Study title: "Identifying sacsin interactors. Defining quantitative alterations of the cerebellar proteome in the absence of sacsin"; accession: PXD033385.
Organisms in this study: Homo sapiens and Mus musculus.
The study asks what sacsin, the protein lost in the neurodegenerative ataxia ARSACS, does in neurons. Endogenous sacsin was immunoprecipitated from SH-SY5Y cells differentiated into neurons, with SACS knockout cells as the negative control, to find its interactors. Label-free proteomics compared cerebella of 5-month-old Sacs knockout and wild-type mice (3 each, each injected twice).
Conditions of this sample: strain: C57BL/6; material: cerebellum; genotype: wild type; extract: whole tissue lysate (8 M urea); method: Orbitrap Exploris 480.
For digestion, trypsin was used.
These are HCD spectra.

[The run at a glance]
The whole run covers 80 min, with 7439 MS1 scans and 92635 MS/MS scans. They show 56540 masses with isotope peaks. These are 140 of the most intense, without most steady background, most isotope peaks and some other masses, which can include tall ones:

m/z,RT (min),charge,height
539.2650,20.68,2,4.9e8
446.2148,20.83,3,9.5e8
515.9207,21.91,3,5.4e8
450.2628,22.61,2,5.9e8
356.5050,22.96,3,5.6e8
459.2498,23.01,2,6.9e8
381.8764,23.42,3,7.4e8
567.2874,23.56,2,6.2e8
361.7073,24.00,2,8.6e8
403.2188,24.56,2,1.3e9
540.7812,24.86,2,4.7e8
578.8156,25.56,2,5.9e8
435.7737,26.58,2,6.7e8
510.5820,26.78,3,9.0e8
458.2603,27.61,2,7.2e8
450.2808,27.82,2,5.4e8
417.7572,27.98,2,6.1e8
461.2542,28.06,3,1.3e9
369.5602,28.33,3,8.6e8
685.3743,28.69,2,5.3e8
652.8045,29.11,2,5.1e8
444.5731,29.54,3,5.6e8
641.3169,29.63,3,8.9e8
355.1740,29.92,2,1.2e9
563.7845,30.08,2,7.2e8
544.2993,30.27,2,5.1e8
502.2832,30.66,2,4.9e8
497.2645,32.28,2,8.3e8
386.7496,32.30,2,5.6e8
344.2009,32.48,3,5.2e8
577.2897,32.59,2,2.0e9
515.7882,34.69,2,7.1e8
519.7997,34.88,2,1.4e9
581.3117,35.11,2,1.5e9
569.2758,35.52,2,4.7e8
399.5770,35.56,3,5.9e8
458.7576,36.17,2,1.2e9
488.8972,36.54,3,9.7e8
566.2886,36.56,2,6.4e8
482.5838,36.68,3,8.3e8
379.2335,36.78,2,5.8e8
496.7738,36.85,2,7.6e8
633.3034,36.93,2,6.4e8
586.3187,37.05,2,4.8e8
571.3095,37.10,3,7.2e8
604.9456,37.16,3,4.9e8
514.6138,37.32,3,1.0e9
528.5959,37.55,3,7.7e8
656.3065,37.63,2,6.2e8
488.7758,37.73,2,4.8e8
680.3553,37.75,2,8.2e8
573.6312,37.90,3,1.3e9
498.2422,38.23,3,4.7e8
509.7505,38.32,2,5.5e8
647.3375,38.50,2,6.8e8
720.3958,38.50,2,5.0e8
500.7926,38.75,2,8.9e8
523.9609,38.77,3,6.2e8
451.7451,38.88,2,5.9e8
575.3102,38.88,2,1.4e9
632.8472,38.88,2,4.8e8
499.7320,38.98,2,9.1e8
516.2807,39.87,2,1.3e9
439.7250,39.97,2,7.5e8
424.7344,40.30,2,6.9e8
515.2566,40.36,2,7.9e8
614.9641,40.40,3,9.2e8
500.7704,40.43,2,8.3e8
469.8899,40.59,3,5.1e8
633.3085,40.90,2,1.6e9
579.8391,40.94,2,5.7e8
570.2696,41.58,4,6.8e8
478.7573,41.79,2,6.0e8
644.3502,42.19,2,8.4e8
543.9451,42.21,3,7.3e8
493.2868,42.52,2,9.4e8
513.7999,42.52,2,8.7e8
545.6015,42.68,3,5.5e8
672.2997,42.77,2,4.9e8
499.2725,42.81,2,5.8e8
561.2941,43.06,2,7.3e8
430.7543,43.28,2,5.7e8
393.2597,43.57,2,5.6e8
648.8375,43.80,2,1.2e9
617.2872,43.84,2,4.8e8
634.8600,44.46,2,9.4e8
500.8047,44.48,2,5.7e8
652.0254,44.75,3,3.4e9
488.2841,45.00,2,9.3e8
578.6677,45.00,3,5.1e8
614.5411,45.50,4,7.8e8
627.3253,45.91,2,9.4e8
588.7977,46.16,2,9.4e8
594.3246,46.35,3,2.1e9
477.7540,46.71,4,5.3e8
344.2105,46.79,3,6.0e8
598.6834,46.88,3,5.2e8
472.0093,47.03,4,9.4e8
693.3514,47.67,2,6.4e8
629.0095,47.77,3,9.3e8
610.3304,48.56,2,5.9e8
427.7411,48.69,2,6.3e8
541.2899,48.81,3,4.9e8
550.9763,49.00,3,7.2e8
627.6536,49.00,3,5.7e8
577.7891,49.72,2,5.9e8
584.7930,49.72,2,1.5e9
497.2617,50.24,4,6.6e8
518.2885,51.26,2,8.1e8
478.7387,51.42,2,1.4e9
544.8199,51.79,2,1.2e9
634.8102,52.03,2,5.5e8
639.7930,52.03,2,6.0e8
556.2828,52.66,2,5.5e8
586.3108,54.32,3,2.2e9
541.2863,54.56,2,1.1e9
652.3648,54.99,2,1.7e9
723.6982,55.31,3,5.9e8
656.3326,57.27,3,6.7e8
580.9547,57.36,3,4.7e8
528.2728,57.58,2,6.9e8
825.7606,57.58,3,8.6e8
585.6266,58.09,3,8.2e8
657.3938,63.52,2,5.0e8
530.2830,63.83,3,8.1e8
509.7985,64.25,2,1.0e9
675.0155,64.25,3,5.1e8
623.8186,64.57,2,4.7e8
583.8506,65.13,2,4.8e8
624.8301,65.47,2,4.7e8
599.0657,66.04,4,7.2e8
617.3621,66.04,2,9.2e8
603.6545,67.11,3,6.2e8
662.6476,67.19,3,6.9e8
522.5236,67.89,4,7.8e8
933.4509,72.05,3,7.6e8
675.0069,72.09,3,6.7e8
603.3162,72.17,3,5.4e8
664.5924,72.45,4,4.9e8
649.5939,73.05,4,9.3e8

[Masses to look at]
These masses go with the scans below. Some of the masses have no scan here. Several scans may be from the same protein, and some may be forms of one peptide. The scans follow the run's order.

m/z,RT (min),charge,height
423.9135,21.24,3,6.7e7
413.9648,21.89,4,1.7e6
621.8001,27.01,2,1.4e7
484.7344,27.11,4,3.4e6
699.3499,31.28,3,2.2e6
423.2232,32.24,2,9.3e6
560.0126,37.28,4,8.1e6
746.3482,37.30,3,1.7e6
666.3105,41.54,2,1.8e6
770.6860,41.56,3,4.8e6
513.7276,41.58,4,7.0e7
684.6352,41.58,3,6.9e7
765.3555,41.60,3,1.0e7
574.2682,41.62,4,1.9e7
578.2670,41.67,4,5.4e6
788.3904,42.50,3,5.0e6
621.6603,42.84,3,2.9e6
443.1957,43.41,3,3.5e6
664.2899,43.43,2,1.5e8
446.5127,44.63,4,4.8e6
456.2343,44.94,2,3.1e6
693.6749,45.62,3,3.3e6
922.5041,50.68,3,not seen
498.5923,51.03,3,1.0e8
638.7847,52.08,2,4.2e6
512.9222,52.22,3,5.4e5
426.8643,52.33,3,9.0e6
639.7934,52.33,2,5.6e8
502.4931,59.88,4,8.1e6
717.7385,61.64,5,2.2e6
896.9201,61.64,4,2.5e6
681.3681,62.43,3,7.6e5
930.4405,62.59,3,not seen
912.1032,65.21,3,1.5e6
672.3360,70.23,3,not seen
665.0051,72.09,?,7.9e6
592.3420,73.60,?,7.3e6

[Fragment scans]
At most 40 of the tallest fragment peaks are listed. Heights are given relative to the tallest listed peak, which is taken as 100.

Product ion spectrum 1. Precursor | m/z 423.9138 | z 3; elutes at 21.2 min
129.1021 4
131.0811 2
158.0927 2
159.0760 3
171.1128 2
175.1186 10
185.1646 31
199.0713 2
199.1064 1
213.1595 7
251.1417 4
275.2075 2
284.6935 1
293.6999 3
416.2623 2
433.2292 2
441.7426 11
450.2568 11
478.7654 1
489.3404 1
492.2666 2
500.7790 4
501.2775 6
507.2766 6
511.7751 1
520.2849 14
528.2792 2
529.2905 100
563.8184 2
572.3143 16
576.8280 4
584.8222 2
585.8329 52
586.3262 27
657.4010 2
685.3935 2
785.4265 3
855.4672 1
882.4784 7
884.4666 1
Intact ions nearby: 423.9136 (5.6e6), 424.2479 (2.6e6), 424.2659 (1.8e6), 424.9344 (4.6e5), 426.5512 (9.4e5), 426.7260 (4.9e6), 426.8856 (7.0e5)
Fragment matches: 131.0811 = int(GT-CO), 158.0927 = y1-NH3, 159.0760 = int(GT), 171.1128 = int(LG), 175.1186 = y1, 185.1646 = a2, 199.1064 = int(TP), 213.1595 = b2, 416.2623 = y3, 441.7426 = y7-NH3^2+, 450.2568 = y7^2+, 492.2666 = y8-NH3^2+, 500.7790 = y8^2+, 520.2849 = y9-H2O^2+, 528.2792 = y4-NH3, 529.2905 = y9^2+, 576.8280 = y10-H2O^2+, 585.8329 = y10^2+, 785.4265 = y6-NH3, 882.4784 = y7-NH3
Ranked matches: {"VLGTPTREQIR": 0.99}
From: Glycogen synthase kinase-3 beta (Gsk3b, Q9WV60) (or a close relative)

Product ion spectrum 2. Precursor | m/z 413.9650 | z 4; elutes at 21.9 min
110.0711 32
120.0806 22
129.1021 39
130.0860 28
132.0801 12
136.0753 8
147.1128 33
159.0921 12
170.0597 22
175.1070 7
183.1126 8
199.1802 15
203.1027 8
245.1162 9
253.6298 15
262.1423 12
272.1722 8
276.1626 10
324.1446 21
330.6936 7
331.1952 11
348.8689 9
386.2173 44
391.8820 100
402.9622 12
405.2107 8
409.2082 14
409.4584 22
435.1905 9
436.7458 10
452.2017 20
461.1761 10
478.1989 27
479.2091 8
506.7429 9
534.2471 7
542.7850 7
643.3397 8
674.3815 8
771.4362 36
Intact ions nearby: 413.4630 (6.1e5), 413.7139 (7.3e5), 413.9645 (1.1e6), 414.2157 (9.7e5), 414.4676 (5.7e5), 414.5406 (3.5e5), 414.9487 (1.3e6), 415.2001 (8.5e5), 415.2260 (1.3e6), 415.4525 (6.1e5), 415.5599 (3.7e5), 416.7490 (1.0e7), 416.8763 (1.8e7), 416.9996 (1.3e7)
Fragment matches: 110.0711 = imm H, 129.1021 = y1-H2O, 130.0860 = y1-NH3, 147.1128 = y1, 159.0921 = imm W, 203.1027 = y3^2+, 324.1446 = b2, 386.2173 = y6^2+, 409.4584 = precursor-H2O^4+, 436.7458 = y7^2+, 452.2017 = b3, 534.2471 = b4-NH3, 542.7850 = y9-H2O^2+, 674.3815 = y5, 771.4362 = y6
Ranked matches: {"WHQVETTPLREEK": 0.99}
From: Myosin phosphatase Rho-interacting protein (Mprip, Q5SWZ5)

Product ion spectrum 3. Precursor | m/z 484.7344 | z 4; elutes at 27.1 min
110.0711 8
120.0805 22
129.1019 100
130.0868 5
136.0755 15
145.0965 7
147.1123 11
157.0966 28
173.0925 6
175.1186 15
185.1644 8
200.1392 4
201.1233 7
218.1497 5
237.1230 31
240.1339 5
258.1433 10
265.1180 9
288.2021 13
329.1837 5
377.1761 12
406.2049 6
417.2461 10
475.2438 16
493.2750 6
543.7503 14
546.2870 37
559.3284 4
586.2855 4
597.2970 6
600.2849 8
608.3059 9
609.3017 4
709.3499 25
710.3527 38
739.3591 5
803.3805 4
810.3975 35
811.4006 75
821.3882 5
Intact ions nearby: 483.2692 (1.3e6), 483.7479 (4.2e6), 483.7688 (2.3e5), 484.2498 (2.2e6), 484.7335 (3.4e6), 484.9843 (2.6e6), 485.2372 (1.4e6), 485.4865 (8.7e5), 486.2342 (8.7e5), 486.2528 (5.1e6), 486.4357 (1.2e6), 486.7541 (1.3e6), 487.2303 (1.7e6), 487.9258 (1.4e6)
Fragment matches: 110.0711 = imm H, 120.0805 = imm F, 129.1019 = y1-H2O, 130.0868 = y1-NH3, 145.0965 = a2, 147.1123 = y1, 173.0925 = b2, 200.1392 = y2-H2O, 201.1233 = y2-NH3, 218.1497 = y2, 329.1837 = y3-NH3, 493.2750 = y4, 543.7503 = b10^2+, 600.2849 = b11^2+, 608.3059 = y5, 803.3805 = b7
Ranked matches: {"ATNIEHHPGELEDFQAK": 0.99}
From: Myosin phosphatase Rho-interacting protein (Mprip, Q5SWZ5)

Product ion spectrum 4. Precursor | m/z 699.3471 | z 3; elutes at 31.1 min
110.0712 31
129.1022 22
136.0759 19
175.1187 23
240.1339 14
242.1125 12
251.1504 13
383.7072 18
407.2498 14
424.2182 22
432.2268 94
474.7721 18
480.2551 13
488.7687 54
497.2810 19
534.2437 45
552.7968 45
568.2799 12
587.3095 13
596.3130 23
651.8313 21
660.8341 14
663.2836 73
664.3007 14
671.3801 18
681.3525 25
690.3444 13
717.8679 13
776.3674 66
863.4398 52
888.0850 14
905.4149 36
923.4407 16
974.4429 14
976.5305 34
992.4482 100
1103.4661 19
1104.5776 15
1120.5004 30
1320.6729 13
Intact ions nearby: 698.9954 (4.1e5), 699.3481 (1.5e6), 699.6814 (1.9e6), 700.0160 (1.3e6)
Fragment matches: 110.0712 = imm H, 175.1187 = y1, 251.1504 = b2, 407.2498 = b3, 432.2268 = b7^2+, 480.2551 = b8-NH3^2+, 488.7687 = b8^2+, 534.2437 = y4, 552.7968 = b9^2+, 587.3095 = b10-H2O^2+, 596.3130 = b10^2+, 651.8313 = b11-H2O^2+, 660.8341 = b11^2+, 663.2836 = y5, 776.3674 = y6, 863.4398 = b7, 905.4149 = y7, 923.4407 = y15^2+, 974.4429 = y8-H2O, 976.5305 = b8, 992.4482 = y8, 1103.4661 = y9-NH3, 1104.5776 = b9, 1120.5004 = y9, 1320.6729 = b11
Ranked matches: {"LHRVNQDLQSELEAQC[Carbamidomethyl]R": 0.99}
From: Myosin phosphatase Rho-interacting protein (Mprip, Q5SWZ5)

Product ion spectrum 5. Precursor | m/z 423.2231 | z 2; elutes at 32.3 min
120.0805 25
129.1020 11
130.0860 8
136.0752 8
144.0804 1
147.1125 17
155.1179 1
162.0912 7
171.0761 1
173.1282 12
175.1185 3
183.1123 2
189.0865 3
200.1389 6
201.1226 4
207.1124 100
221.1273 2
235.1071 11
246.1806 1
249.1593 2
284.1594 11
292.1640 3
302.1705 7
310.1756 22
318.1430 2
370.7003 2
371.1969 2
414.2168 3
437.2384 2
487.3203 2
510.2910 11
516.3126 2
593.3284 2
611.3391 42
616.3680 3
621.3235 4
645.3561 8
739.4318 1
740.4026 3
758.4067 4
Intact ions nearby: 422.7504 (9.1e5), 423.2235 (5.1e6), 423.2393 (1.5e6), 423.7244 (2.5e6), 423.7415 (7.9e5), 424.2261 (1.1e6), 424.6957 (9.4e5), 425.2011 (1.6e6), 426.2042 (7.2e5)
Fragment matches: 120.0805 = imm F, 129.1020 = y1-H2O, 130.0860 = y1-NH3, 136.0752 = imm Y, 147.1125 = y1, 171.0761 = int(TS-H2O), 173.1282 = int(SL-CO), 183.1123 = int(SL-H2O), 189.0865 = int(TS), 201.1226 = int(SL), 207.1124 = a2, 235.1071 = b2, 284.1594 = int(TSL-H2O), 292.1640 = y2-H2O, 302.1705 = int(TSL), 310.1756 = y2, 318.1430 = b3-H2O, 370.7003 = y6-H2O^2+, 371.1969 = y6-NH3^2+, 414.2168 = precursor-H2O^2+, 510.2910 = y4, 593.3284 = y5-H2O, 611.3391 = y5, 740.4026 = y6-H2O, 758.4067 = y6
Ranked matches: {"SFTSLYK": 0.99}
From: Centrosomal protein of 170 kDa (Cep170, Q6A065)

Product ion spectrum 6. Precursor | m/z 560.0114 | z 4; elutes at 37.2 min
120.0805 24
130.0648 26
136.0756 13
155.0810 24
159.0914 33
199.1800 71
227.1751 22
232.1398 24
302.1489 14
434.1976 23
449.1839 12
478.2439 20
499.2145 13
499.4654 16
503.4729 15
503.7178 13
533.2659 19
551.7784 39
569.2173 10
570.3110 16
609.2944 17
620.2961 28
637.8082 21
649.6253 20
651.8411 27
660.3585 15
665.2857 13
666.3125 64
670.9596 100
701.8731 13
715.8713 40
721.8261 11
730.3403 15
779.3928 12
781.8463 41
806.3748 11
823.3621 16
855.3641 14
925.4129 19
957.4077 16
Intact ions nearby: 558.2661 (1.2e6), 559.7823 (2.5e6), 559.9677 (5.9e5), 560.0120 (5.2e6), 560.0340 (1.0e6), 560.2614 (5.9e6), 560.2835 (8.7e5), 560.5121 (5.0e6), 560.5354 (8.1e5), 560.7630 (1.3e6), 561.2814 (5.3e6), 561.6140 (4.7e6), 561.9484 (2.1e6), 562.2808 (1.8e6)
Fragment matches: 120.0805 = imm F, 155.0810 = int(PG), 199.1800 = a2, 227.1751 = b2, 232.1398 = y2, 302.1489 = int(PGF), 449.1839 = int(PGFM[Oxidation]), 478.2439 = y9^2+, 503.4729 = y19^4+, 551.7784 = y10^2+, 609.2944 = y11^2+, 637.8082 = y12^2+, 666.3125 = y13^2+, 670.9596 = y19^3+, 721.8261 = y14-NH3^2+, 730.3403 = y14^2+, 781.8463 = y15^2+, 823.3621 = y16-CH4SO^2+, 855.3641 = y16^2+, 925.4129 = y18-CH4SO^2+, 957.4077 = y18^2+
Ranked matches: {"IIPGFM[Oxidation]CQGGDFTRHNGTGGR": 0.95}
From: Peptidyl-prolyl cis-trans isomerase A (Ppia, P17742)

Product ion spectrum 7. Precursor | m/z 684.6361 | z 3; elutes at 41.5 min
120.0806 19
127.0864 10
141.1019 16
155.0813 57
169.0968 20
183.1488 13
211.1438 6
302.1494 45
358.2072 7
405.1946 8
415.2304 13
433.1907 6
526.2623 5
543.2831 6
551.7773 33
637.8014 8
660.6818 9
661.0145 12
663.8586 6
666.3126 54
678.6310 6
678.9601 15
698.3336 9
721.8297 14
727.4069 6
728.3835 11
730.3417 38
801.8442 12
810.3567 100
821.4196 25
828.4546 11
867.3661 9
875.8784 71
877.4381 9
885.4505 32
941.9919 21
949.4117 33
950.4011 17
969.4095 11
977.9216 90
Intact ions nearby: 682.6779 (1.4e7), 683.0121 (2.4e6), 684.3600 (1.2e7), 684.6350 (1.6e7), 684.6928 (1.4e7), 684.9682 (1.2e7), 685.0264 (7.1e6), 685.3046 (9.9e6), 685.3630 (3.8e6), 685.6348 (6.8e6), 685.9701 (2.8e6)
Against scan 6, this peptide measures about 185.13 Da lighter. Recurring here: scan 6's y10^2+, y12^2+, y13^2+ and y14^2+.
Fragment matches: 120.0806 = imm F, 127.0864 = a2, 155.0813 = b2, 302.1494 = b3, 405.1946 = a4, 433.1907 = b4, 551.7773 = y10^2+, 637.8014 = y12^2+, 666.3126 = y13^2+, 678.6310 = precursor-H2O^3+, 678.9601 = precursor-NH3^3+, 698.3336 = y7, 721.8297 = y14-NH3^2+, 730.3417 = y14^2+, 801.8442 = y15-NH3^2+, 810.3567 = y15^2+, 867.3661 = y16-NH3^2+, 875.8784 = y16^2+, 949.4117 = y17^2+, 969.4095 = y18-NH3^2+, 977.9216 = y18^2+
Ranked matches: {"PGFMC[Carbamidomethyl]QGGDFTRHNGTGGR": 0.99}
From: Peptidyl-prolyl cis-trans isomerase A (Ppia, P17742)

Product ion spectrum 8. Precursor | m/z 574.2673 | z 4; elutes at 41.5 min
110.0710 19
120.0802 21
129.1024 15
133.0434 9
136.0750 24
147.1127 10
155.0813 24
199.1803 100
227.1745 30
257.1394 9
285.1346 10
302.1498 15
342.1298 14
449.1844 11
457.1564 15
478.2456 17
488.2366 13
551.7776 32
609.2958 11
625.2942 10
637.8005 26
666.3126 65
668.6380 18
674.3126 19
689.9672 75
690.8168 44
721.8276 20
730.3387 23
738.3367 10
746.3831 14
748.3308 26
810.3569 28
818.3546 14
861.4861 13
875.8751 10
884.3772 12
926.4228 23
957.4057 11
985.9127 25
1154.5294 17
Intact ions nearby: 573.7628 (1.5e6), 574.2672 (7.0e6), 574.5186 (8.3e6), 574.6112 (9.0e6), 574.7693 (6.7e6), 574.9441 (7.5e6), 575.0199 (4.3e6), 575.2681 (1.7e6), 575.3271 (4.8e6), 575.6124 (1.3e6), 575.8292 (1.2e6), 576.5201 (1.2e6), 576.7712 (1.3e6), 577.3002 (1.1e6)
Relative to scan 6, this peptide measures about 57.02 Da heavier. The peaks in common include that scan's b2, y9^2+, y10^2+, y11^2+, y12^2+, y13^2+ and y14^2+. Moved by the same mass, divided by the ion's charge: scan 6's y15^2+ to 810.3569, y18^2+ to 985.9127, y19^3+ to 689.9672.
Fragment matches: 110.0710 = imm H, 120.0802 = imm F, 133.0434 = imm C(cam), 155.0813 = int(PG), 199.1803 = a2, 227.1745 = b2, 302.1498 = int(PGF), 449.1844 = int(PGFM[Oxidation]), 478.2456 = y9^2+, 551.7776 = y10^2+, 609.2958 = y11^2+, 637.8005 = y12^2+, 666.3126 = y13^2+, 689.9672 = y19^3+, 721.8276 = y14-NH3^2+, 730.3387 = y14^2+, 810.3569 = y15^2+, 957.4057 = y17^2+, 985.9127 = y18^2+
Ranked matches: {"IIPGFM[Oxidation]C[Carbamidomethyl]QGGDFTRHNGTGGR": 0.99}
From: Peptidyl-prolyl cis-trans isomerase A (Ppia, P17742)
Probably mixed in: LLDPEDISVDHPDEK (3+), giving 147.1127 = y1, 488.2366 = y4, 625.2942 = y5, 926.4228 = y8, 1154.5294 = y10

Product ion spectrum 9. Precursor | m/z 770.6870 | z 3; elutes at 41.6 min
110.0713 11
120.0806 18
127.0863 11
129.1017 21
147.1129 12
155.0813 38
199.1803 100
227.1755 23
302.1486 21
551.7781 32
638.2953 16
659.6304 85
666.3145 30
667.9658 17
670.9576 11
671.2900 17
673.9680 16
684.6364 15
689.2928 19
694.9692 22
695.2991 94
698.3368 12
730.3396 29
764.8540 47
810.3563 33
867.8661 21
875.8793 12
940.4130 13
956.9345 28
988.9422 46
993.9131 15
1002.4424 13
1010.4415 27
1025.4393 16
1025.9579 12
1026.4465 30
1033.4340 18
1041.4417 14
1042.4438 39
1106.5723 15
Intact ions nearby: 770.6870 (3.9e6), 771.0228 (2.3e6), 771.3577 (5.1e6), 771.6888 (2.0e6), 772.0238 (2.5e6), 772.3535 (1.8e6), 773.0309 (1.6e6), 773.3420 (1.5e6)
Fragment matches: nothing assigned
Ranked matches: no reliable match

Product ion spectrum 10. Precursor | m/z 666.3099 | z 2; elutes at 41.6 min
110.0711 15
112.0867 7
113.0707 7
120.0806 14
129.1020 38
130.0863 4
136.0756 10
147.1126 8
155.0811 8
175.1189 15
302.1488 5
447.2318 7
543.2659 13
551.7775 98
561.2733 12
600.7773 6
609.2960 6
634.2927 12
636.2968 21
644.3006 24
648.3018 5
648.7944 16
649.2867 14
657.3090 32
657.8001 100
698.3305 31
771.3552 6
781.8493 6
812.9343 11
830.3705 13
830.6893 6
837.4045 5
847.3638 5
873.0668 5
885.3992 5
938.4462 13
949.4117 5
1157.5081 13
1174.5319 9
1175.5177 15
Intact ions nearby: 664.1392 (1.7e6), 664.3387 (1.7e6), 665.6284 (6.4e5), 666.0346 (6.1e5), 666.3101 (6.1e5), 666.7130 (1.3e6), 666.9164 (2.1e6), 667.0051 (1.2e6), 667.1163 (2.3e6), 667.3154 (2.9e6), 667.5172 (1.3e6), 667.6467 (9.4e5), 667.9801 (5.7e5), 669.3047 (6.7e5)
Fragment matches: 110.0711 = imm H, 112.0867 = imm R-NH3, 120.0806 = imm F, 175.1189 = y1, 447.2318 = y5, 543.2659 = y6-H2O, 551.7775 = y10^2+, 561.2733 = y6, 600.7773 = y11-NH3^2+, 609.2960 = y11^2+, 634.2927 = b6, 657.3090 = precursor-H2O^2+, 657.8001 = precursor-NH3^2+, 698.3305 = y7, 771.3552 = b7, 837.4045 = y8-NH3, 885.3992 = b8, 938.4462 = y9-NH3, 1157.5081 = b12
Ranked matches: {"GGDFTRHNGTGGR": 0.99}
From: Peptidyl-prolyl cis-trans isomerase A (Ppia, P17742)

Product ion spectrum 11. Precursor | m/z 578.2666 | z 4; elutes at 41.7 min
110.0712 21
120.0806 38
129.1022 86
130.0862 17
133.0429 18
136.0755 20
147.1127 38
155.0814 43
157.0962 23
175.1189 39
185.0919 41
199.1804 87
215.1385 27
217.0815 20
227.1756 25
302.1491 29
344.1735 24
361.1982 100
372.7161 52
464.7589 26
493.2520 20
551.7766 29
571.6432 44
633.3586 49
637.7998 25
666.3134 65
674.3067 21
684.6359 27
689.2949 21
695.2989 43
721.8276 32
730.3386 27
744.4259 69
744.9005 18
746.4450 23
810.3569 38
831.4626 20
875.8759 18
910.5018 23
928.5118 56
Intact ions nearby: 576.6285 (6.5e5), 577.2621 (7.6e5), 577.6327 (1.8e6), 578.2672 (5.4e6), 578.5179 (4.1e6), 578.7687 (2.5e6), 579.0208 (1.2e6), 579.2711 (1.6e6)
Fragment matches: 110.0712 = imm H, 120.0806 = imm F, 133.0429 = imm C(cam), 175.1189 = y1, 199.1804 = a2, 227.1756 = b2, 302.1491 = int(PGF), 551.7766 = y10^2+, 637.7998 = y12^2+, 666.3134 = y13^2+, 695.2989 = y19^3+, 721.8276 = y14-NH3^2+, 730.3386 = y14^2+, 810.3569 = y15^2+
Ranked matches: {"IIPGFM[Dioxidation]C[Carbamidomethyl]QGGDFTRHNGTGGR": 0.25}
From: Peptidyl-prolyl cis-trans isomerase A (Ppia, P17742), if the peptide is right

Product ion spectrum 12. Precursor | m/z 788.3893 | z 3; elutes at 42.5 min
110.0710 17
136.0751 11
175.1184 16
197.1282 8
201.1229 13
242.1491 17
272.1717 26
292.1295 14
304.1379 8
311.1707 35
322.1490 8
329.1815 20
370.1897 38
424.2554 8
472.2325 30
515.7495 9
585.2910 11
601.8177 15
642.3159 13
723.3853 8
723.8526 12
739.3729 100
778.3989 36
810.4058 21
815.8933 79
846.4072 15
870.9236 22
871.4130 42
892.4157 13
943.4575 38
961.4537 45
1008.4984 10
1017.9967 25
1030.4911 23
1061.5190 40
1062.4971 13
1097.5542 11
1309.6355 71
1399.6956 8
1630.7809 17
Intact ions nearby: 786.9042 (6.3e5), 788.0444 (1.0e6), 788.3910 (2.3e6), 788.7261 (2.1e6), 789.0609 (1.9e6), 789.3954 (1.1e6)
Fragment matches: 110.0710 = imm H, 136.0751 = imm Y, 175.1184 = y1, 201.1229 = int(LS), 242.1491 = b3, 272.1717 = y2, 292.1295 = int(YQ), 304.1379 = int(PSH-H2O), 311.1707 = b4-H2O, 322.1490 = int(PSH), 329.1815 = b4, 370.1897 = y7^2+, 424.2554 = b5-H2O, 642.3159 = y6, 723.8526 = y14^2+, 739.3729 = y7, 810.4058 = y8, 815.8933 = y16^2+, 870.9236 = y17-H2O^2+, 871.4130 = y17-NH3^2+, 961.4537 = y18^2+, 1017.9967 = y19^2+, 1061.5190 = y20^2+, 1097.5542 = y11, 1309.6355 = y13, 1630.7809 = y16
Ranked matches: {"GALSLYQPSHPDSSLAPGPSEPR": 0.99}
From: Myosin phosphatase Rho-interacting protein (Mprip, Q5SWZ5)

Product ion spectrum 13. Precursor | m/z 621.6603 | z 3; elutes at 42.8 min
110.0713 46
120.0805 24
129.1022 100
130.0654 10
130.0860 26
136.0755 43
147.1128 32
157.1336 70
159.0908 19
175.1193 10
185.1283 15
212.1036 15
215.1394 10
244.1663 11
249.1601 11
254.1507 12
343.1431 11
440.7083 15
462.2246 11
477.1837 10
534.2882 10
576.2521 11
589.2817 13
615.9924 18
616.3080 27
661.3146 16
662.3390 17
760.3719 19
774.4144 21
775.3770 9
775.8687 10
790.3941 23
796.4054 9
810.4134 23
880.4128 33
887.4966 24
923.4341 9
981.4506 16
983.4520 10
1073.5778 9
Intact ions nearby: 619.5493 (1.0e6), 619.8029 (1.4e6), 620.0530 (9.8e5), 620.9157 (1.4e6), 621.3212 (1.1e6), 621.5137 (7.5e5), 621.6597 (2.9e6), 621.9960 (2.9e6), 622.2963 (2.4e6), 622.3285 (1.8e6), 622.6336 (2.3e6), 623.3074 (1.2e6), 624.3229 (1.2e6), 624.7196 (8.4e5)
Fragment matches: 120.0805 = b2-NH3^2+, 129.1022 = y1-H2O, 130.0860 = y1-NH3, 147.1128 = y1, 159.0908 = imm W, 244.1663 = y2, 534.2882 = b4, 615.9924 = precursor-NH3^3+, 662.3390 = b5, 774.4144 = y7, 790.3941 = b6, 810.4134 = b13^2+, 887.4966 = y8, 1073.5778 = y9
Ranked matches: {"VRFMQQWLETRGSPK": 0.99}
From: Acylphosphatase-1 (Acyp1, P56376)

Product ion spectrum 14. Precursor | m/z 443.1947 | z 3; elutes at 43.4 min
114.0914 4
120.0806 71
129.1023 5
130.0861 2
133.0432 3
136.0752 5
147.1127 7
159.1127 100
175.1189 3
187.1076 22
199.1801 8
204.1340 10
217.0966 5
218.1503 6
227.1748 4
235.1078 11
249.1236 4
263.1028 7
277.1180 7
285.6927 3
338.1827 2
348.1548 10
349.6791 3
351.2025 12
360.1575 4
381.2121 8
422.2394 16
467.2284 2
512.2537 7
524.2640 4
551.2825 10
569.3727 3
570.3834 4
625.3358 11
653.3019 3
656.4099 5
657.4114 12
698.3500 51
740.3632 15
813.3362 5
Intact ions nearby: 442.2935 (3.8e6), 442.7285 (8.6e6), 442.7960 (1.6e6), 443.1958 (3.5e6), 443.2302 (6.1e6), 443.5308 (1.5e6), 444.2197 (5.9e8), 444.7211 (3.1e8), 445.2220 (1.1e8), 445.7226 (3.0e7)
Fragment matches: 133.0432 = imm C(cam), 136.0752 = imm Y, 175.1189 = y1, 338.1827 = y2, 524.2640 = y3, 653.3019 = y4, 813.3362 = y5
Ranked matches: {"GGDVSVC[Carbamidomethyl]EWYR": 0.90}
From: Cytochrome c oxidase subunit 6B1 (Cox6b1, P56391)
Probably mixed in: SVFEAFGK (2+), giving 147.1127 = y1, 187.1076 = b2, 204.1340 = y2, 351.2025 = y3, 422.2394 = y4, 551.2825 = y5, 698.3500 = y6

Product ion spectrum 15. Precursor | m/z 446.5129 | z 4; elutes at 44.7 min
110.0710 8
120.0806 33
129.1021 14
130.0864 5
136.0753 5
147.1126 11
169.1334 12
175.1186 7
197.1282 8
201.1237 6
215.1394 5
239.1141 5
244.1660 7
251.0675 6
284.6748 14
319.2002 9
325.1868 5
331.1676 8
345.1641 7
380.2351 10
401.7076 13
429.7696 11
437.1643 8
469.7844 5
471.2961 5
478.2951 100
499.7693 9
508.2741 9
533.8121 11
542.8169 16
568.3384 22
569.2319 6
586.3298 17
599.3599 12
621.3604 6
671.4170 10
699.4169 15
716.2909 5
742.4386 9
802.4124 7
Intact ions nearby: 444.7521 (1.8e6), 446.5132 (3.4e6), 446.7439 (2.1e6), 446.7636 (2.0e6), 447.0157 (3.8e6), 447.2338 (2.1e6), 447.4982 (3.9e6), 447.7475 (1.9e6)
Fragment matches: 120.0806 = imm F, 169.1334 = int(PV-CO), 175.1186 = y1, 197.1282 = int(PV), 201.1237 = int(SL), 319.2002 = y8^3+, 380.2351 = y6^2+, 429.7696 = y7^2+, 469.7844 = y8-NH3^2+, 478.2951 = y8^2+, 533.8121 = y9-H2O^2+, 542.8169 = y9^2+, 586.3298 = b5, 599.3599 = y10^2+, 671.4170 = a6, 699.4169 = b6, 742.4386 = y6-NH3
Ranked matches: {"LRQTSLEPVAFRLPR": 0.90}
From: Coronin-7 (Coro7, Q9D2V7)

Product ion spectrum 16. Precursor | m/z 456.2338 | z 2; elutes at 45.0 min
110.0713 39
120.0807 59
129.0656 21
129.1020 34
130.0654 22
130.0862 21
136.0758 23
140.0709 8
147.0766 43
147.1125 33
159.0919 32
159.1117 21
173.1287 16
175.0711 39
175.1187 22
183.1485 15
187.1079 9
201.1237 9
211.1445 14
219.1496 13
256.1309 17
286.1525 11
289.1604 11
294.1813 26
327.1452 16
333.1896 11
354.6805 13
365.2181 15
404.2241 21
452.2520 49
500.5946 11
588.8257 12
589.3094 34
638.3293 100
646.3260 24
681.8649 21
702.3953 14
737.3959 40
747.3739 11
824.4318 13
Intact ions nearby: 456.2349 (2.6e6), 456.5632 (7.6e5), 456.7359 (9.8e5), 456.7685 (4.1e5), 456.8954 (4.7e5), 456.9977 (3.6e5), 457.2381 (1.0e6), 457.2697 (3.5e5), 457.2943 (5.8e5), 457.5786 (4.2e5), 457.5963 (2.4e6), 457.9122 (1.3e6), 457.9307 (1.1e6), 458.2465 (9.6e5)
Fragment matches: 120.0807 = imm F, 129.1020 = y1-H2O, 130.0862 = y1-NH3, 147.0766 = a2, 147.1125 = y1, 159.0919 = imm W, 159.1117 = int(SV-CO), 175.0711 = b2, 187.1079 = int(SV), 256.1309 = b3-H2O, 286.1525 = int(VW), 294.1813 = y2, 365.2181 = y3, 452.2520 = y4, 638.3293 = y5, 737.3959 = y6, 824.4318 = y7
Ranked matches: {"SSVWSAFK": 0.99}
From: DnaJ homolog subfamily C member 13 (DNAJC13, O75165, Homo sapiens)

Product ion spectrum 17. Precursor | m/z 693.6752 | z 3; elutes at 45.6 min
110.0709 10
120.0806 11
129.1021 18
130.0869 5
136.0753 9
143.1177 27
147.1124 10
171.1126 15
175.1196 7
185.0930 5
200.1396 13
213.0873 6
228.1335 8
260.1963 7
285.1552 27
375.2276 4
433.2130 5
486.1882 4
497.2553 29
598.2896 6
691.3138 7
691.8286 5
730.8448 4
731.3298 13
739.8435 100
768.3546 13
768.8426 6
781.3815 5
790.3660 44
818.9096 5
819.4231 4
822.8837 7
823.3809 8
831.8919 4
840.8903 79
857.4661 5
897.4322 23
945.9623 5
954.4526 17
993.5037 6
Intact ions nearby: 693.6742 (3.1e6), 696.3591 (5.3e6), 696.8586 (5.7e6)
Fragment matches: 120.0806 = imm F, 143.1177 = a2, 171.1126 = b2, 175.1196 = y1, 200.1396 = int(LN-CO), 228.1335 = int(LN), 285.1552 = b3, 497.2553 = y8^2+, 598.2896 = y10^2+, 691.3138 = y12^2+, 730.8448 = y13-H2O^2+, 731.3298 = y13-NH3^2+, 739.8435 = y13^2+, 790.3660 = y14^2+, 831.8919 = y15-H2O^2+, 840.8903 = y15^2+, 897.4322 = y16^2+, 954.4526 = y17^2+, 993.5037 = y8
Ranked matches: {"GLNLTTPGESDGFC[Carbamidomethyl]ANRLR picked at isotope +1": 0.99}
From: Coronin-7 (Coro7, Q9D2V7)

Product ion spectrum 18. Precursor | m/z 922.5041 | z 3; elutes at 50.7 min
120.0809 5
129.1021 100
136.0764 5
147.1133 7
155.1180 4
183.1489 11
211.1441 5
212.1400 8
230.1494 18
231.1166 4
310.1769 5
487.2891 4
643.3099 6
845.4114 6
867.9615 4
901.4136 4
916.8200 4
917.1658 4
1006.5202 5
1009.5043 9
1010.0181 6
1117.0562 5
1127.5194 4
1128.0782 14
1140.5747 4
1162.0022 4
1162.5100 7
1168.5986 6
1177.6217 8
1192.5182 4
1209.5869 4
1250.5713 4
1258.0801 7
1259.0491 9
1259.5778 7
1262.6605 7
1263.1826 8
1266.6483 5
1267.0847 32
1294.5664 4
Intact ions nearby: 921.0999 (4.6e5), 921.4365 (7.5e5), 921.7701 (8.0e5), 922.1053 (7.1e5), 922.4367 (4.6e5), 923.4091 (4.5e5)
Fragment matches: 129.1021 = y1-H2O, 147.1133 = y1, 487.2891 = y5, 916.8200 = precursor-NH3^3+, 1006.5202 = y19^2+, 1128.0782 = y21^2+, 1168.5986 = y22-H2O^2+, 1177.6217 = y22^2+, 1262.6605 = y24^2+
Ranked matches: {"KLGLVGWVQNTDRGTVQGQLQGPVSK": 0.60}
From: Acylphosphatase-1 (Acyp1, P56376), if the peptide is right

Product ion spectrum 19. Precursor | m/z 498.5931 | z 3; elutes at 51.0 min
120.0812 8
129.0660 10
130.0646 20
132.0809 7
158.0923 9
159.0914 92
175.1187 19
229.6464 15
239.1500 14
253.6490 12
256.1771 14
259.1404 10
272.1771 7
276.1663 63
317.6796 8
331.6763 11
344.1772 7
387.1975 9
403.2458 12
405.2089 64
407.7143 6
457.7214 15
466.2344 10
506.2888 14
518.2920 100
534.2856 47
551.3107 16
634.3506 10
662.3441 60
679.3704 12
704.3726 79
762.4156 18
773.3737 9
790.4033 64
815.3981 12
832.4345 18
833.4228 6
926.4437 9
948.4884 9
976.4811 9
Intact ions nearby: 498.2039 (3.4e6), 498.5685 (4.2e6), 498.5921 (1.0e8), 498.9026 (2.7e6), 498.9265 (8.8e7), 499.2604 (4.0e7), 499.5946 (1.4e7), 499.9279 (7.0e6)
Relative to scan 13, the neutral mass is about 369.20 Da lighter. Shared peaks include that scan's b4, b5 and b6. Shifted by that mass: that scan's y7 to 405.2089 (y3 here), y8 to 518.2920 (y4 here), y9 to 704.3726 (y5 here).
Fragment matches: 120.0812 = imm F, 158.0923 = y1-NH3, 159.0914 = imm W, 175.1187 = y1, 239.1500 = b2-NH3, 256.1771 = b2, 259.1404 = y2-NH3, 276.1663 = y2, 331.6763 = b5^2+, 344.1772 = y5-NH3^2+, 387.1975 = y3-H2O, 403.2458 = b3, 405.2089 = y3, 407.7143 = y6-H2O^2+, 506.2888 = a4, 518.2920 = y4, 534.2856 = b4, 634.3506 = a5, 662.3441 = b5, 704.3726 = y5, 773.3737 = b6-NH3, 790.4033 = b6, 815.3981 = y6-NH3, 832.4345 = y6, 948.4884 = a7, 976.4811 = b7
Ranked matches: {"VRFMQQWLETR": 0.99}
From: Acylphosphatase-1 (Acyp1, P56376)

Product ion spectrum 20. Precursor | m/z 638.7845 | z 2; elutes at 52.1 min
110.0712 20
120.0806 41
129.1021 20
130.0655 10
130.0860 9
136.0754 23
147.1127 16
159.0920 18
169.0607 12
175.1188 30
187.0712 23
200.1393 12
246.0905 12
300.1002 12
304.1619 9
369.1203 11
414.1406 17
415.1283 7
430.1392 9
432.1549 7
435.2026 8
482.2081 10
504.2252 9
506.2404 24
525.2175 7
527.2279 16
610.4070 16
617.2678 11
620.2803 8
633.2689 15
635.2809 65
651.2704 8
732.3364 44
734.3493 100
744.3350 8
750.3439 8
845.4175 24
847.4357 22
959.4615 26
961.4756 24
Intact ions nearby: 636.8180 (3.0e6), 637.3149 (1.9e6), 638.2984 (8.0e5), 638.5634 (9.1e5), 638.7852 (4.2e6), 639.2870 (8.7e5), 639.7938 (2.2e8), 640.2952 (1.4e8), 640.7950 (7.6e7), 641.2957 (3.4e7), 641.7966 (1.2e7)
Fragment matches: nothing assigned
Ranked matches: unknown

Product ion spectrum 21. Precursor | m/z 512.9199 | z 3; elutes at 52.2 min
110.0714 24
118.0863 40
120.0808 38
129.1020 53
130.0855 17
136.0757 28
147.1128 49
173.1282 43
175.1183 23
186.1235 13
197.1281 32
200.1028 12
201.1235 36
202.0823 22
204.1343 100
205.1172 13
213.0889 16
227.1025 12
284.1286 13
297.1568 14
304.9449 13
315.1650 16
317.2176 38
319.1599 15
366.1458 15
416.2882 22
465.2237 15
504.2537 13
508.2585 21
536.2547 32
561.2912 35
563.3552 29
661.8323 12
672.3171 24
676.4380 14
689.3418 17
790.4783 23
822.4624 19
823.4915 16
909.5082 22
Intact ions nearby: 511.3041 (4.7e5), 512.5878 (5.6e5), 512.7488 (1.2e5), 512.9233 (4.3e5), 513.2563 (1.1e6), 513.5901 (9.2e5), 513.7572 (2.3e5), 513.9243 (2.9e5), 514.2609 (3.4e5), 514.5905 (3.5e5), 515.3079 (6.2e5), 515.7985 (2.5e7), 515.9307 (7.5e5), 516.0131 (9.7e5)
Fragment matches: 120.0808 = imm F, 129.1020 = y1-H2O, 130.0855 = y1-NH3, 147.1128 = y1, 186.1235 = y2-H2O, 204.1343 = y2, 319.1599 = y3, 366.1458 = b3, 465.2237 = b4, 508.2585 = a5, 536.2547 = b5, 561.2912 = y5, 672.3171 = y6-NH3, 689.3418 = y6
Ranked matches: {"FAM[Oxidation]VAPDVQIEDGK picked at isotope +1": 0.99}
From: SUMO-activating enzyme subunit 2 (Uba2, Q9Z1F9)

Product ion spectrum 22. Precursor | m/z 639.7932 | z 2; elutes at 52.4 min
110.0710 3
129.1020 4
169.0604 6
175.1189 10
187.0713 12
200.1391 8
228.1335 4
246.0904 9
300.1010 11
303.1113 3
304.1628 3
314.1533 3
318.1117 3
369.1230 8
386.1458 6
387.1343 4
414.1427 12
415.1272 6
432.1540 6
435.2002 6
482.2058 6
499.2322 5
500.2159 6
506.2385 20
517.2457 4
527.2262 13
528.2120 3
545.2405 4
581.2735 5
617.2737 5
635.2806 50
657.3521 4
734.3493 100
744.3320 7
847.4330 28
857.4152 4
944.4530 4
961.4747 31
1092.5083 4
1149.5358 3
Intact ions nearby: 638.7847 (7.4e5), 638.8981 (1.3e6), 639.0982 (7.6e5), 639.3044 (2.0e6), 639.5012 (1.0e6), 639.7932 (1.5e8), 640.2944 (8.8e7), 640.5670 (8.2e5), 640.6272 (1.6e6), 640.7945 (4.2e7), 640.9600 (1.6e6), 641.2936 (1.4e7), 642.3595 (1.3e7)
Fragment matches: 169.0604 = b2-H2O, 175.1189 = y1, 187.0713 = b2, 200.1391 = int(NI-CO), 228.1335 = int(NI), 246.0904 = int(MN), 300.1010 = b3-H2O, 303.1113 = int(GMN), 304.1628 = y2, 318.1117 = b3, 414.1427 = b4-H2O, 415.1272 = b4-NH3, 432.1540 = b4, 435.2002 = y3, 506.2385 = y4, 517.2457 = a5, 527.2262 = b5-H2O, 528.2120 = b5-NH3, 545.2405 = b5, 617.2737 = y5-H2O, 635.2806 = y5, 734.3493 = y6, 847.4330 = y7, 944.4530 = y8-NH3, 961.4747 = y8, 1092.5083 = y9, 1149.5358 = y10
Ranked matches: {"EGMNIVEAMER": 0.99}
From: Peptidyl-prolyl cis-trans isomerase A (Ppia, P17742)

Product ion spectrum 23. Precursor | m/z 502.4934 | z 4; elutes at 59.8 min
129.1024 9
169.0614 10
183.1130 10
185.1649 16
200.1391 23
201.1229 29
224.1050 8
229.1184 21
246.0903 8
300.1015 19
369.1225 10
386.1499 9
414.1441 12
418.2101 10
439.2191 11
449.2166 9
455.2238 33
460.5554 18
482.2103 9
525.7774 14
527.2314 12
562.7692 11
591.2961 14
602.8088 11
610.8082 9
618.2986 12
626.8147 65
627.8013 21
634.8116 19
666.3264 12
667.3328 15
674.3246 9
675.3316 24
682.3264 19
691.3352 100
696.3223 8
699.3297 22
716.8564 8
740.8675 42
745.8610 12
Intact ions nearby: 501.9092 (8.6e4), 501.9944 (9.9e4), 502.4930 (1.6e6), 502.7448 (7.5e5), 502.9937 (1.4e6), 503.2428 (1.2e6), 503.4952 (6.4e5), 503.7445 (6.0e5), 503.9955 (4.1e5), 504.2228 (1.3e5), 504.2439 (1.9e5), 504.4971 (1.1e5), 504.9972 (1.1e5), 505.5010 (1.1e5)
Fragment matches: 129.1024 = y1-H2O, 169.0614 = b2, 201.1229 = int(VE-CO), 229.1184 = int(VE), 246.0903 = int(MN), 300.1015 = b3, 386.1499 = a4, 414.1441 = b4, 418.2101 = y11^3+, 525.7774 = y9^2+, 527.2314 = b5, 591.2961 = y10^2+, 618.2986 = y11-NH3^2+, 626.8147 = y11^2+, 682.3264 = y12-H2O^2+, 691.3352 = y12^2+, 740.8675 = y13^2+
Ranked matches: {"[Glu->pyro-Glu]-EGMNIVEAMERFGSRNGK": 0.40}
From: Peptidyl-prolyl cis-trans isomerase A (Ppia, P17742), if the peptide is right

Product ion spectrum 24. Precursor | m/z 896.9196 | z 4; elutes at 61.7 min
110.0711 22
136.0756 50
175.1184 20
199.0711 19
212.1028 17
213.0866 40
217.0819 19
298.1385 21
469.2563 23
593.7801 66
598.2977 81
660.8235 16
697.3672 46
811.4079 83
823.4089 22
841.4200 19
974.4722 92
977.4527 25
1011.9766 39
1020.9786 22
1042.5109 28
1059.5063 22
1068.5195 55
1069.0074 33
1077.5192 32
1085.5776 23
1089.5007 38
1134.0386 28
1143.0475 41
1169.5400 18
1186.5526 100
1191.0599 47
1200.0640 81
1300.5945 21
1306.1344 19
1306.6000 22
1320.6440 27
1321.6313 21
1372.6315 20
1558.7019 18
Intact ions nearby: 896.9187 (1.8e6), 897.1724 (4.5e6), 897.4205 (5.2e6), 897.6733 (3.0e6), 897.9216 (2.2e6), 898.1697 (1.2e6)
Fragment matches: 110.0711 = imm H, 136.0756 = imm Y, 175.1184 = y1, 199.0711 = b2-H2O, 212.1028 = int(NP), 213.0866 = int(PD), 217.0819 = b2, 298.1385 = b3-H2O, 469.2563 = y3, 593.7801 = y9^2+, 598.2977 = y4, 697.3672 = y5, 811.4079 = y6, 823.4089 = b7-H2O, 841.4200 = b7, 974.4722 = y7, 1011.9766 = b18-H2O^2+, 1020.9786 = b18^2+, 1068.5195 = b19-H2O^2+, 1069.0074 = b19-NH3^2+, 1077.5192 = b19^2+, 1089.5007 = y8, 1134.0386 = b20-H2O^2+, 1143.0475 = b20^2+, 1186.5526 = y9, 1191.0599 = b21-H2O^2+, 1200.0640 = b21^2+, 1300.5945 = y10, 1372.6315 = y23^2+, 1558.7019 = b27^2+
Ranked matches: {"ESVLQFHPQANIEAHHDSIMNPDYNVEFFR": 0.90}
From: SUMO-activating enzyme subunit 2 (Uba2, Q9Z1F9)

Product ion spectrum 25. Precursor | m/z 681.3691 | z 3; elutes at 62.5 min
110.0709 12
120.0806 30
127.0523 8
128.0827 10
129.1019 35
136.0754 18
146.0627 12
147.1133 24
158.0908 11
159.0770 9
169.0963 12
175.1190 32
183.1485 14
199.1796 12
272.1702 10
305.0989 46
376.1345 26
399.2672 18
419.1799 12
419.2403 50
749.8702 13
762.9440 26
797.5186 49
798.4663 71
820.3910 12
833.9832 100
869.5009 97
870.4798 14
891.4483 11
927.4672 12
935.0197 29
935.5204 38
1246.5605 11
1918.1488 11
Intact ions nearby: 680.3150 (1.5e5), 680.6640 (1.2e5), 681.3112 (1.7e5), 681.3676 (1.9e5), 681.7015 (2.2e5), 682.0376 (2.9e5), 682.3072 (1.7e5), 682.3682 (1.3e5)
Fragment matches: 146.0627 = a1, 158.0908 = y1-NH3, 175.1190 = y1, 305.0989 = b2, 376.1345 = b3, 399.2672 = y7^2+, 762.9440 = y13^2+, 797.5186 = y7, 798.4663 = y14^2+, 833.9832 = y15^2+, 869.5009 = y16^2+, 935.0197 = y17^2+, 935.5204 = y17^2+ iso1
Ranked matches: {"[Acetyl]-MMAAAAERNKEPILSVLR": 0.90}
From: Methyltransferase-like 26 (Mettl26, Q9DCS2)

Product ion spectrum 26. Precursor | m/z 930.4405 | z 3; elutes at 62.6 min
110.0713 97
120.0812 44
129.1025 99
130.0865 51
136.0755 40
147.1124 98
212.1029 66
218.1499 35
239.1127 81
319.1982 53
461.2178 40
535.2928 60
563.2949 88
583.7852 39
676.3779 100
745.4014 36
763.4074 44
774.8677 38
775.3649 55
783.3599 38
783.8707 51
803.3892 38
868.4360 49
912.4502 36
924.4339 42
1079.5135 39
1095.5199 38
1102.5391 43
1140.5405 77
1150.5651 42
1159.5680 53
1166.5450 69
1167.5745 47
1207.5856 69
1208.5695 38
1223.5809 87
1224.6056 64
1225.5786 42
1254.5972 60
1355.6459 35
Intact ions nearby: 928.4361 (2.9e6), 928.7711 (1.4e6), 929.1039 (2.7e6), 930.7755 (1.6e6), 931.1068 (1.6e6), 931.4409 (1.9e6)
Fragment matches: 110.0713 = imm H, 120.0812 = imm F, 129.1025 = y1-H2O, 130.0865 = y1-NH3, 147.1124 = y1, 212.1029 = int(PN), 218.1499 = y2, 239.1127 = b2, 461.2178 = y4, 563.2949 = b6, 583.7852 = b12^2+, 676.3779 = b7, 745.4014 = b8-H2O, 763.4074 = b8, 774.8677 = y14-H2O^2+, 775.3649 = y14-NH3^2+, 783.8707 = y14^2+, 803.3892 = y15-H2O^2+, 868.4360 = y7, 924.4339 = precursor-H2O^3+, 1095.5199 = b11, 1140.5405 = y10, 1166.5450 = b12, 1223.5809 = b13, 1254.5972 = y11, 1355.6459 = y12
Ranked matches: {"HTGPGILSM[Oxidation]ANAGPNTNGSQFFIC[Carbamidomethyl]T[Dehydrated]AK": 0.85}
From: Peptidyl-prolyl cis-trans isomerase A (Ppia, P17742)

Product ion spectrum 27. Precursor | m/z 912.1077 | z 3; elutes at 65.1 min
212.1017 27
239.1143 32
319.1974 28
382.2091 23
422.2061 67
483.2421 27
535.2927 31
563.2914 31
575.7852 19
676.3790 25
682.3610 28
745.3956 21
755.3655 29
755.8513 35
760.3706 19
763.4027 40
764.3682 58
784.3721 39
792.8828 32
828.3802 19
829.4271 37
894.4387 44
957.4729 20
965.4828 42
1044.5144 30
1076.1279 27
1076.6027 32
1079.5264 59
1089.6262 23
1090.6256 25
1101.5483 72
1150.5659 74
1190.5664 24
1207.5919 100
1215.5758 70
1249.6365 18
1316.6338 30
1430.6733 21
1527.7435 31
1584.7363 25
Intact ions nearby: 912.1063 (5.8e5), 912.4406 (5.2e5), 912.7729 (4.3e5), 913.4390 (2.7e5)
Relative to scan 26, this peptide measures about 55.00 Da lighter. The peaks in common include that scan's b2, b6, b7 and b8.
Fragment matches: 212.1017 = int(PN), 239.1143 = b2, 319.1974 = y3, 382.2091 = b8^2+, 422.2061 = y4, 483.2421 = b10^2+, 535.2927 = y5, 563.2914 = b6, 575.7852 = b12^2+, 676.3790 = b7, 682.3610 = y6, 745.3956 = b8-H2O, 755.3655 = y14-H2O^2+, 755.8513 = y14-NH3^2+, 760.3706 = b16^2+, 763.4027 = b8, 764.3682 = y14^2+, 784.3721 = y15-NH3^2+, 792.8828 = y15^2+, 828.3802 = y16^2+, 829.4271 = y7, 894.4387 = b9, 957.4729 = y8, 965.4828 = b10, 1044.5144 = y9, 1079.5264 = b11, 1101.5483 = y10, 1150.5659 = b12, 1190.5664 = b13-NH3, 1207.5919 = b13, 1215.5758 = y11, 1316.6338 = y12, 1430.6733 = y13, 1527.7435 = y14, 1584.7363 = y15
Ranked matches: {"HTGPGILSMANAGPNTNGSQFFICTAK": 0.99}
From: Peptidyl-prolyl cis-trans isomerase A (Ppia, P17742)

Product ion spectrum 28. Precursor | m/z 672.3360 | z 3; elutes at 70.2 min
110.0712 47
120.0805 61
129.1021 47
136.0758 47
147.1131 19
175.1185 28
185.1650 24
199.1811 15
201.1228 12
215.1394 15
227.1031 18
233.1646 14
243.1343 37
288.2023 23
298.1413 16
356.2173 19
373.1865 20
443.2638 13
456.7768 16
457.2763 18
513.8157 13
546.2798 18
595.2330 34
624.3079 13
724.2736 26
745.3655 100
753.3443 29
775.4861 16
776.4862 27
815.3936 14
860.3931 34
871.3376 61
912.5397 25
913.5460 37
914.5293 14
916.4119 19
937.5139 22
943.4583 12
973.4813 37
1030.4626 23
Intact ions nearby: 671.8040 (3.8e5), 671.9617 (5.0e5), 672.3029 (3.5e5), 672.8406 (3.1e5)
Fragment matches: 175.1185 = y1, 215.1394 = a2, 243.1343 = b2, 288.2023 = y2, 356.2173 = b3, 373.1865 = y6^2+, 745.3655 = y6, 815.3936 = b7, 860.3931 = y7, 943.4583 = b8, 973.4813 = y8
Ranked matches: {"IELLCQDQVLDPNMDLR": 0.99}
From: WD repeat-containing protein 48 (Wdr48, Q8BH57)

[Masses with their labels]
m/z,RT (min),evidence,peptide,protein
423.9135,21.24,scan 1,VLGTPTREQIR,Gsk3b (or a close relative)
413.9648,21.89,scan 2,WHQVETTPLREEK,Mprip
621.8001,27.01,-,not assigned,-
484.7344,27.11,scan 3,ATNIEHHPGELEDFQAK,Mprip
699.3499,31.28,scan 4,LHRVNQDLQSELEAQC[Carbamidomethyl]R,Mprip
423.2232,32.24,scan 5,SFTSLYK,Cep170
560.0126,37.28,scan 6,IIPGFM[Oxidation]CQGGDFTRHNGTGGR,Ppia
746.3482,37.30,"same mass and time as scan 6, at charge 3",IIPGFM[Oxidation]CQGGDFTRHNGTGGR,Ppia
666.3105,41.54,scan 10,GGDFTRHNGTGGR,Ppia
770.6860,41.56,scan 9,not assigned,-
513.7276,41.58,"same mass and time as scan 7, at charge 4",PGFMC[Carbamidomethyl]QGGDFTRHNGTGGR,Ppia
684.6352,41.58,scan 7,PGFMC[Carbamidomethyl]QGGDFTRHNGTGGR,Ppia
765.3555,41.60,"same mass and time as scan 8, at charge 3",IIPGFM[Oxidation]C[Carbamidomethyl]QGGDFTRHNGTGGR,Ppia
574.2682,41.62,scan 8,IIPGFM[Oxidation]C[Carbamidomethyl]QGGDFTRHNGTGGR,Ppia
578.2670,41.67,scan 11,IIPGFM[Dioxidation]C[Carbamidomethyl]QGGDFTRHNGTGGR (only a guess),"Ppia, if the peptide is right"
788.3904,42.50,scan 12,GALSLYQPSHPDSSLAPGPSEPR,Mprip
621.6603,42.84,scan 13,VRFMQQWLETRGSPK,Acyp1
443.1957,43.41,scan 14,GGDVSVC[Carbamidomethyl]EWYR,Cox6b1
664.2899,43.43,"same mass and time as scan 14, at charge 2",GGDVSVC[Carbamidomethyl]EWYR,Cox6b1
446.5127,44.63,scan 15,LRQTSLEPVAFRLPR,Coro7
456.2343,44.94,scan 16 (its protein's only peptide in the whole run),SSVWSAFK,DNAJC13 (rests on one peptide)
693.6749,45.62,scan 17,GLNLTTPGESDGFC[Carbamidomethyl]ANRLR picked at isotope +1,Coro7
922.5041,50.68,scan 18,KLGLVGWVQNTDRGTVQGQLQGPVSK (uncertain),"Acyp1, if the peptide is right"
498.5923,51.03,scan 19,VRFMQQWLETR,Acyp1
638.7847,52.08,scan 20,not assigned,-
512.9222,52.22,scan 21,FAM[Oxidation]VAPDVQIEDGK picked at isotope +1,Uba2
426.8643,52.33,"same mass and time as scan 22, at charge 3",EGMNIVEAMER,Ppia
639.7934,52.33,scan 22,EGMNIVEAMER,Ppia
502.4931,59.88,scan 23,[Glu->pyro-Glu]-EGMNIVEAMERFGSRNGK (only a guess),"Ppia, if the peptide is right"
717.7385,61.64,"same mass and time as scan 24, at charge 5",ESVLQFHPQANIEAHHDSIMNPDYNVEFFR,Uba2
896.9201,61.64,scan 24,ESVLQFHPQANIEAHHDSIMNPDYNVEFFR,Uba2
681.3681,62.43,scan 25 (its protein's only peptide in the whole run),[Acetyl]-MMAAAAERNKEPILSVLR,Mettl26 (rests on one peptide)
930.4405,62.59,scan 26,HTGPGILSM[Oxidation]ANAGPNTNGSQFFIC[Carbamidomethyl]T[Dehydrated]AK,Ppia
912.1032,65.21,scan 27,HTGPGILSMANAGPNTNGSQFFICTAK,Ppia
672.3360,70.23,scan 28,IELLCQDQVLDPNMDLR,Wdr48
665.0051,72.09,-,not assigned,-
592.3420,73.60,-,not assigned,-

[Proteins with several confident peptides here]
- Scans 2, 3, 4 and 12: 4 peptides of Myosin phosphatase Rho-interacting protein (Mprip, Q5SWZ5). These scans cover residues 603-615, 698-714, 1295-1311 and 1873-1895 of its 2269 residues.
- Scans 6, 7, 8, 10, 22, 26 and 27: 5 peptides of Peptidyl-prolyl cis-trans isomerase A (Ppia, P17742). These scans cover residues 56-76, 92-118 and 134-144 of its 164 residues. Scans 11 and 23 may belong here too.
- Scans 13 and 19: 2 peptides of Acylphosphatase-1 (Acyp1, P56376). These scans cover residues 59-73 of its 99 residues. Scan 18 may belong here too.
- Scans 15 and 17: 2 peptides of Coronin-7 (Coro7, Q9D2V7). These scans cover residues 489-507 and 800-814 of its 922 residues.
- Scans 21 and 24: 2 peptides of SUMO-activating enzyme subunit 2 (Uba2, Q9Z1F9). These scans cover residues 78-107 and 471-484 of its 638 residues.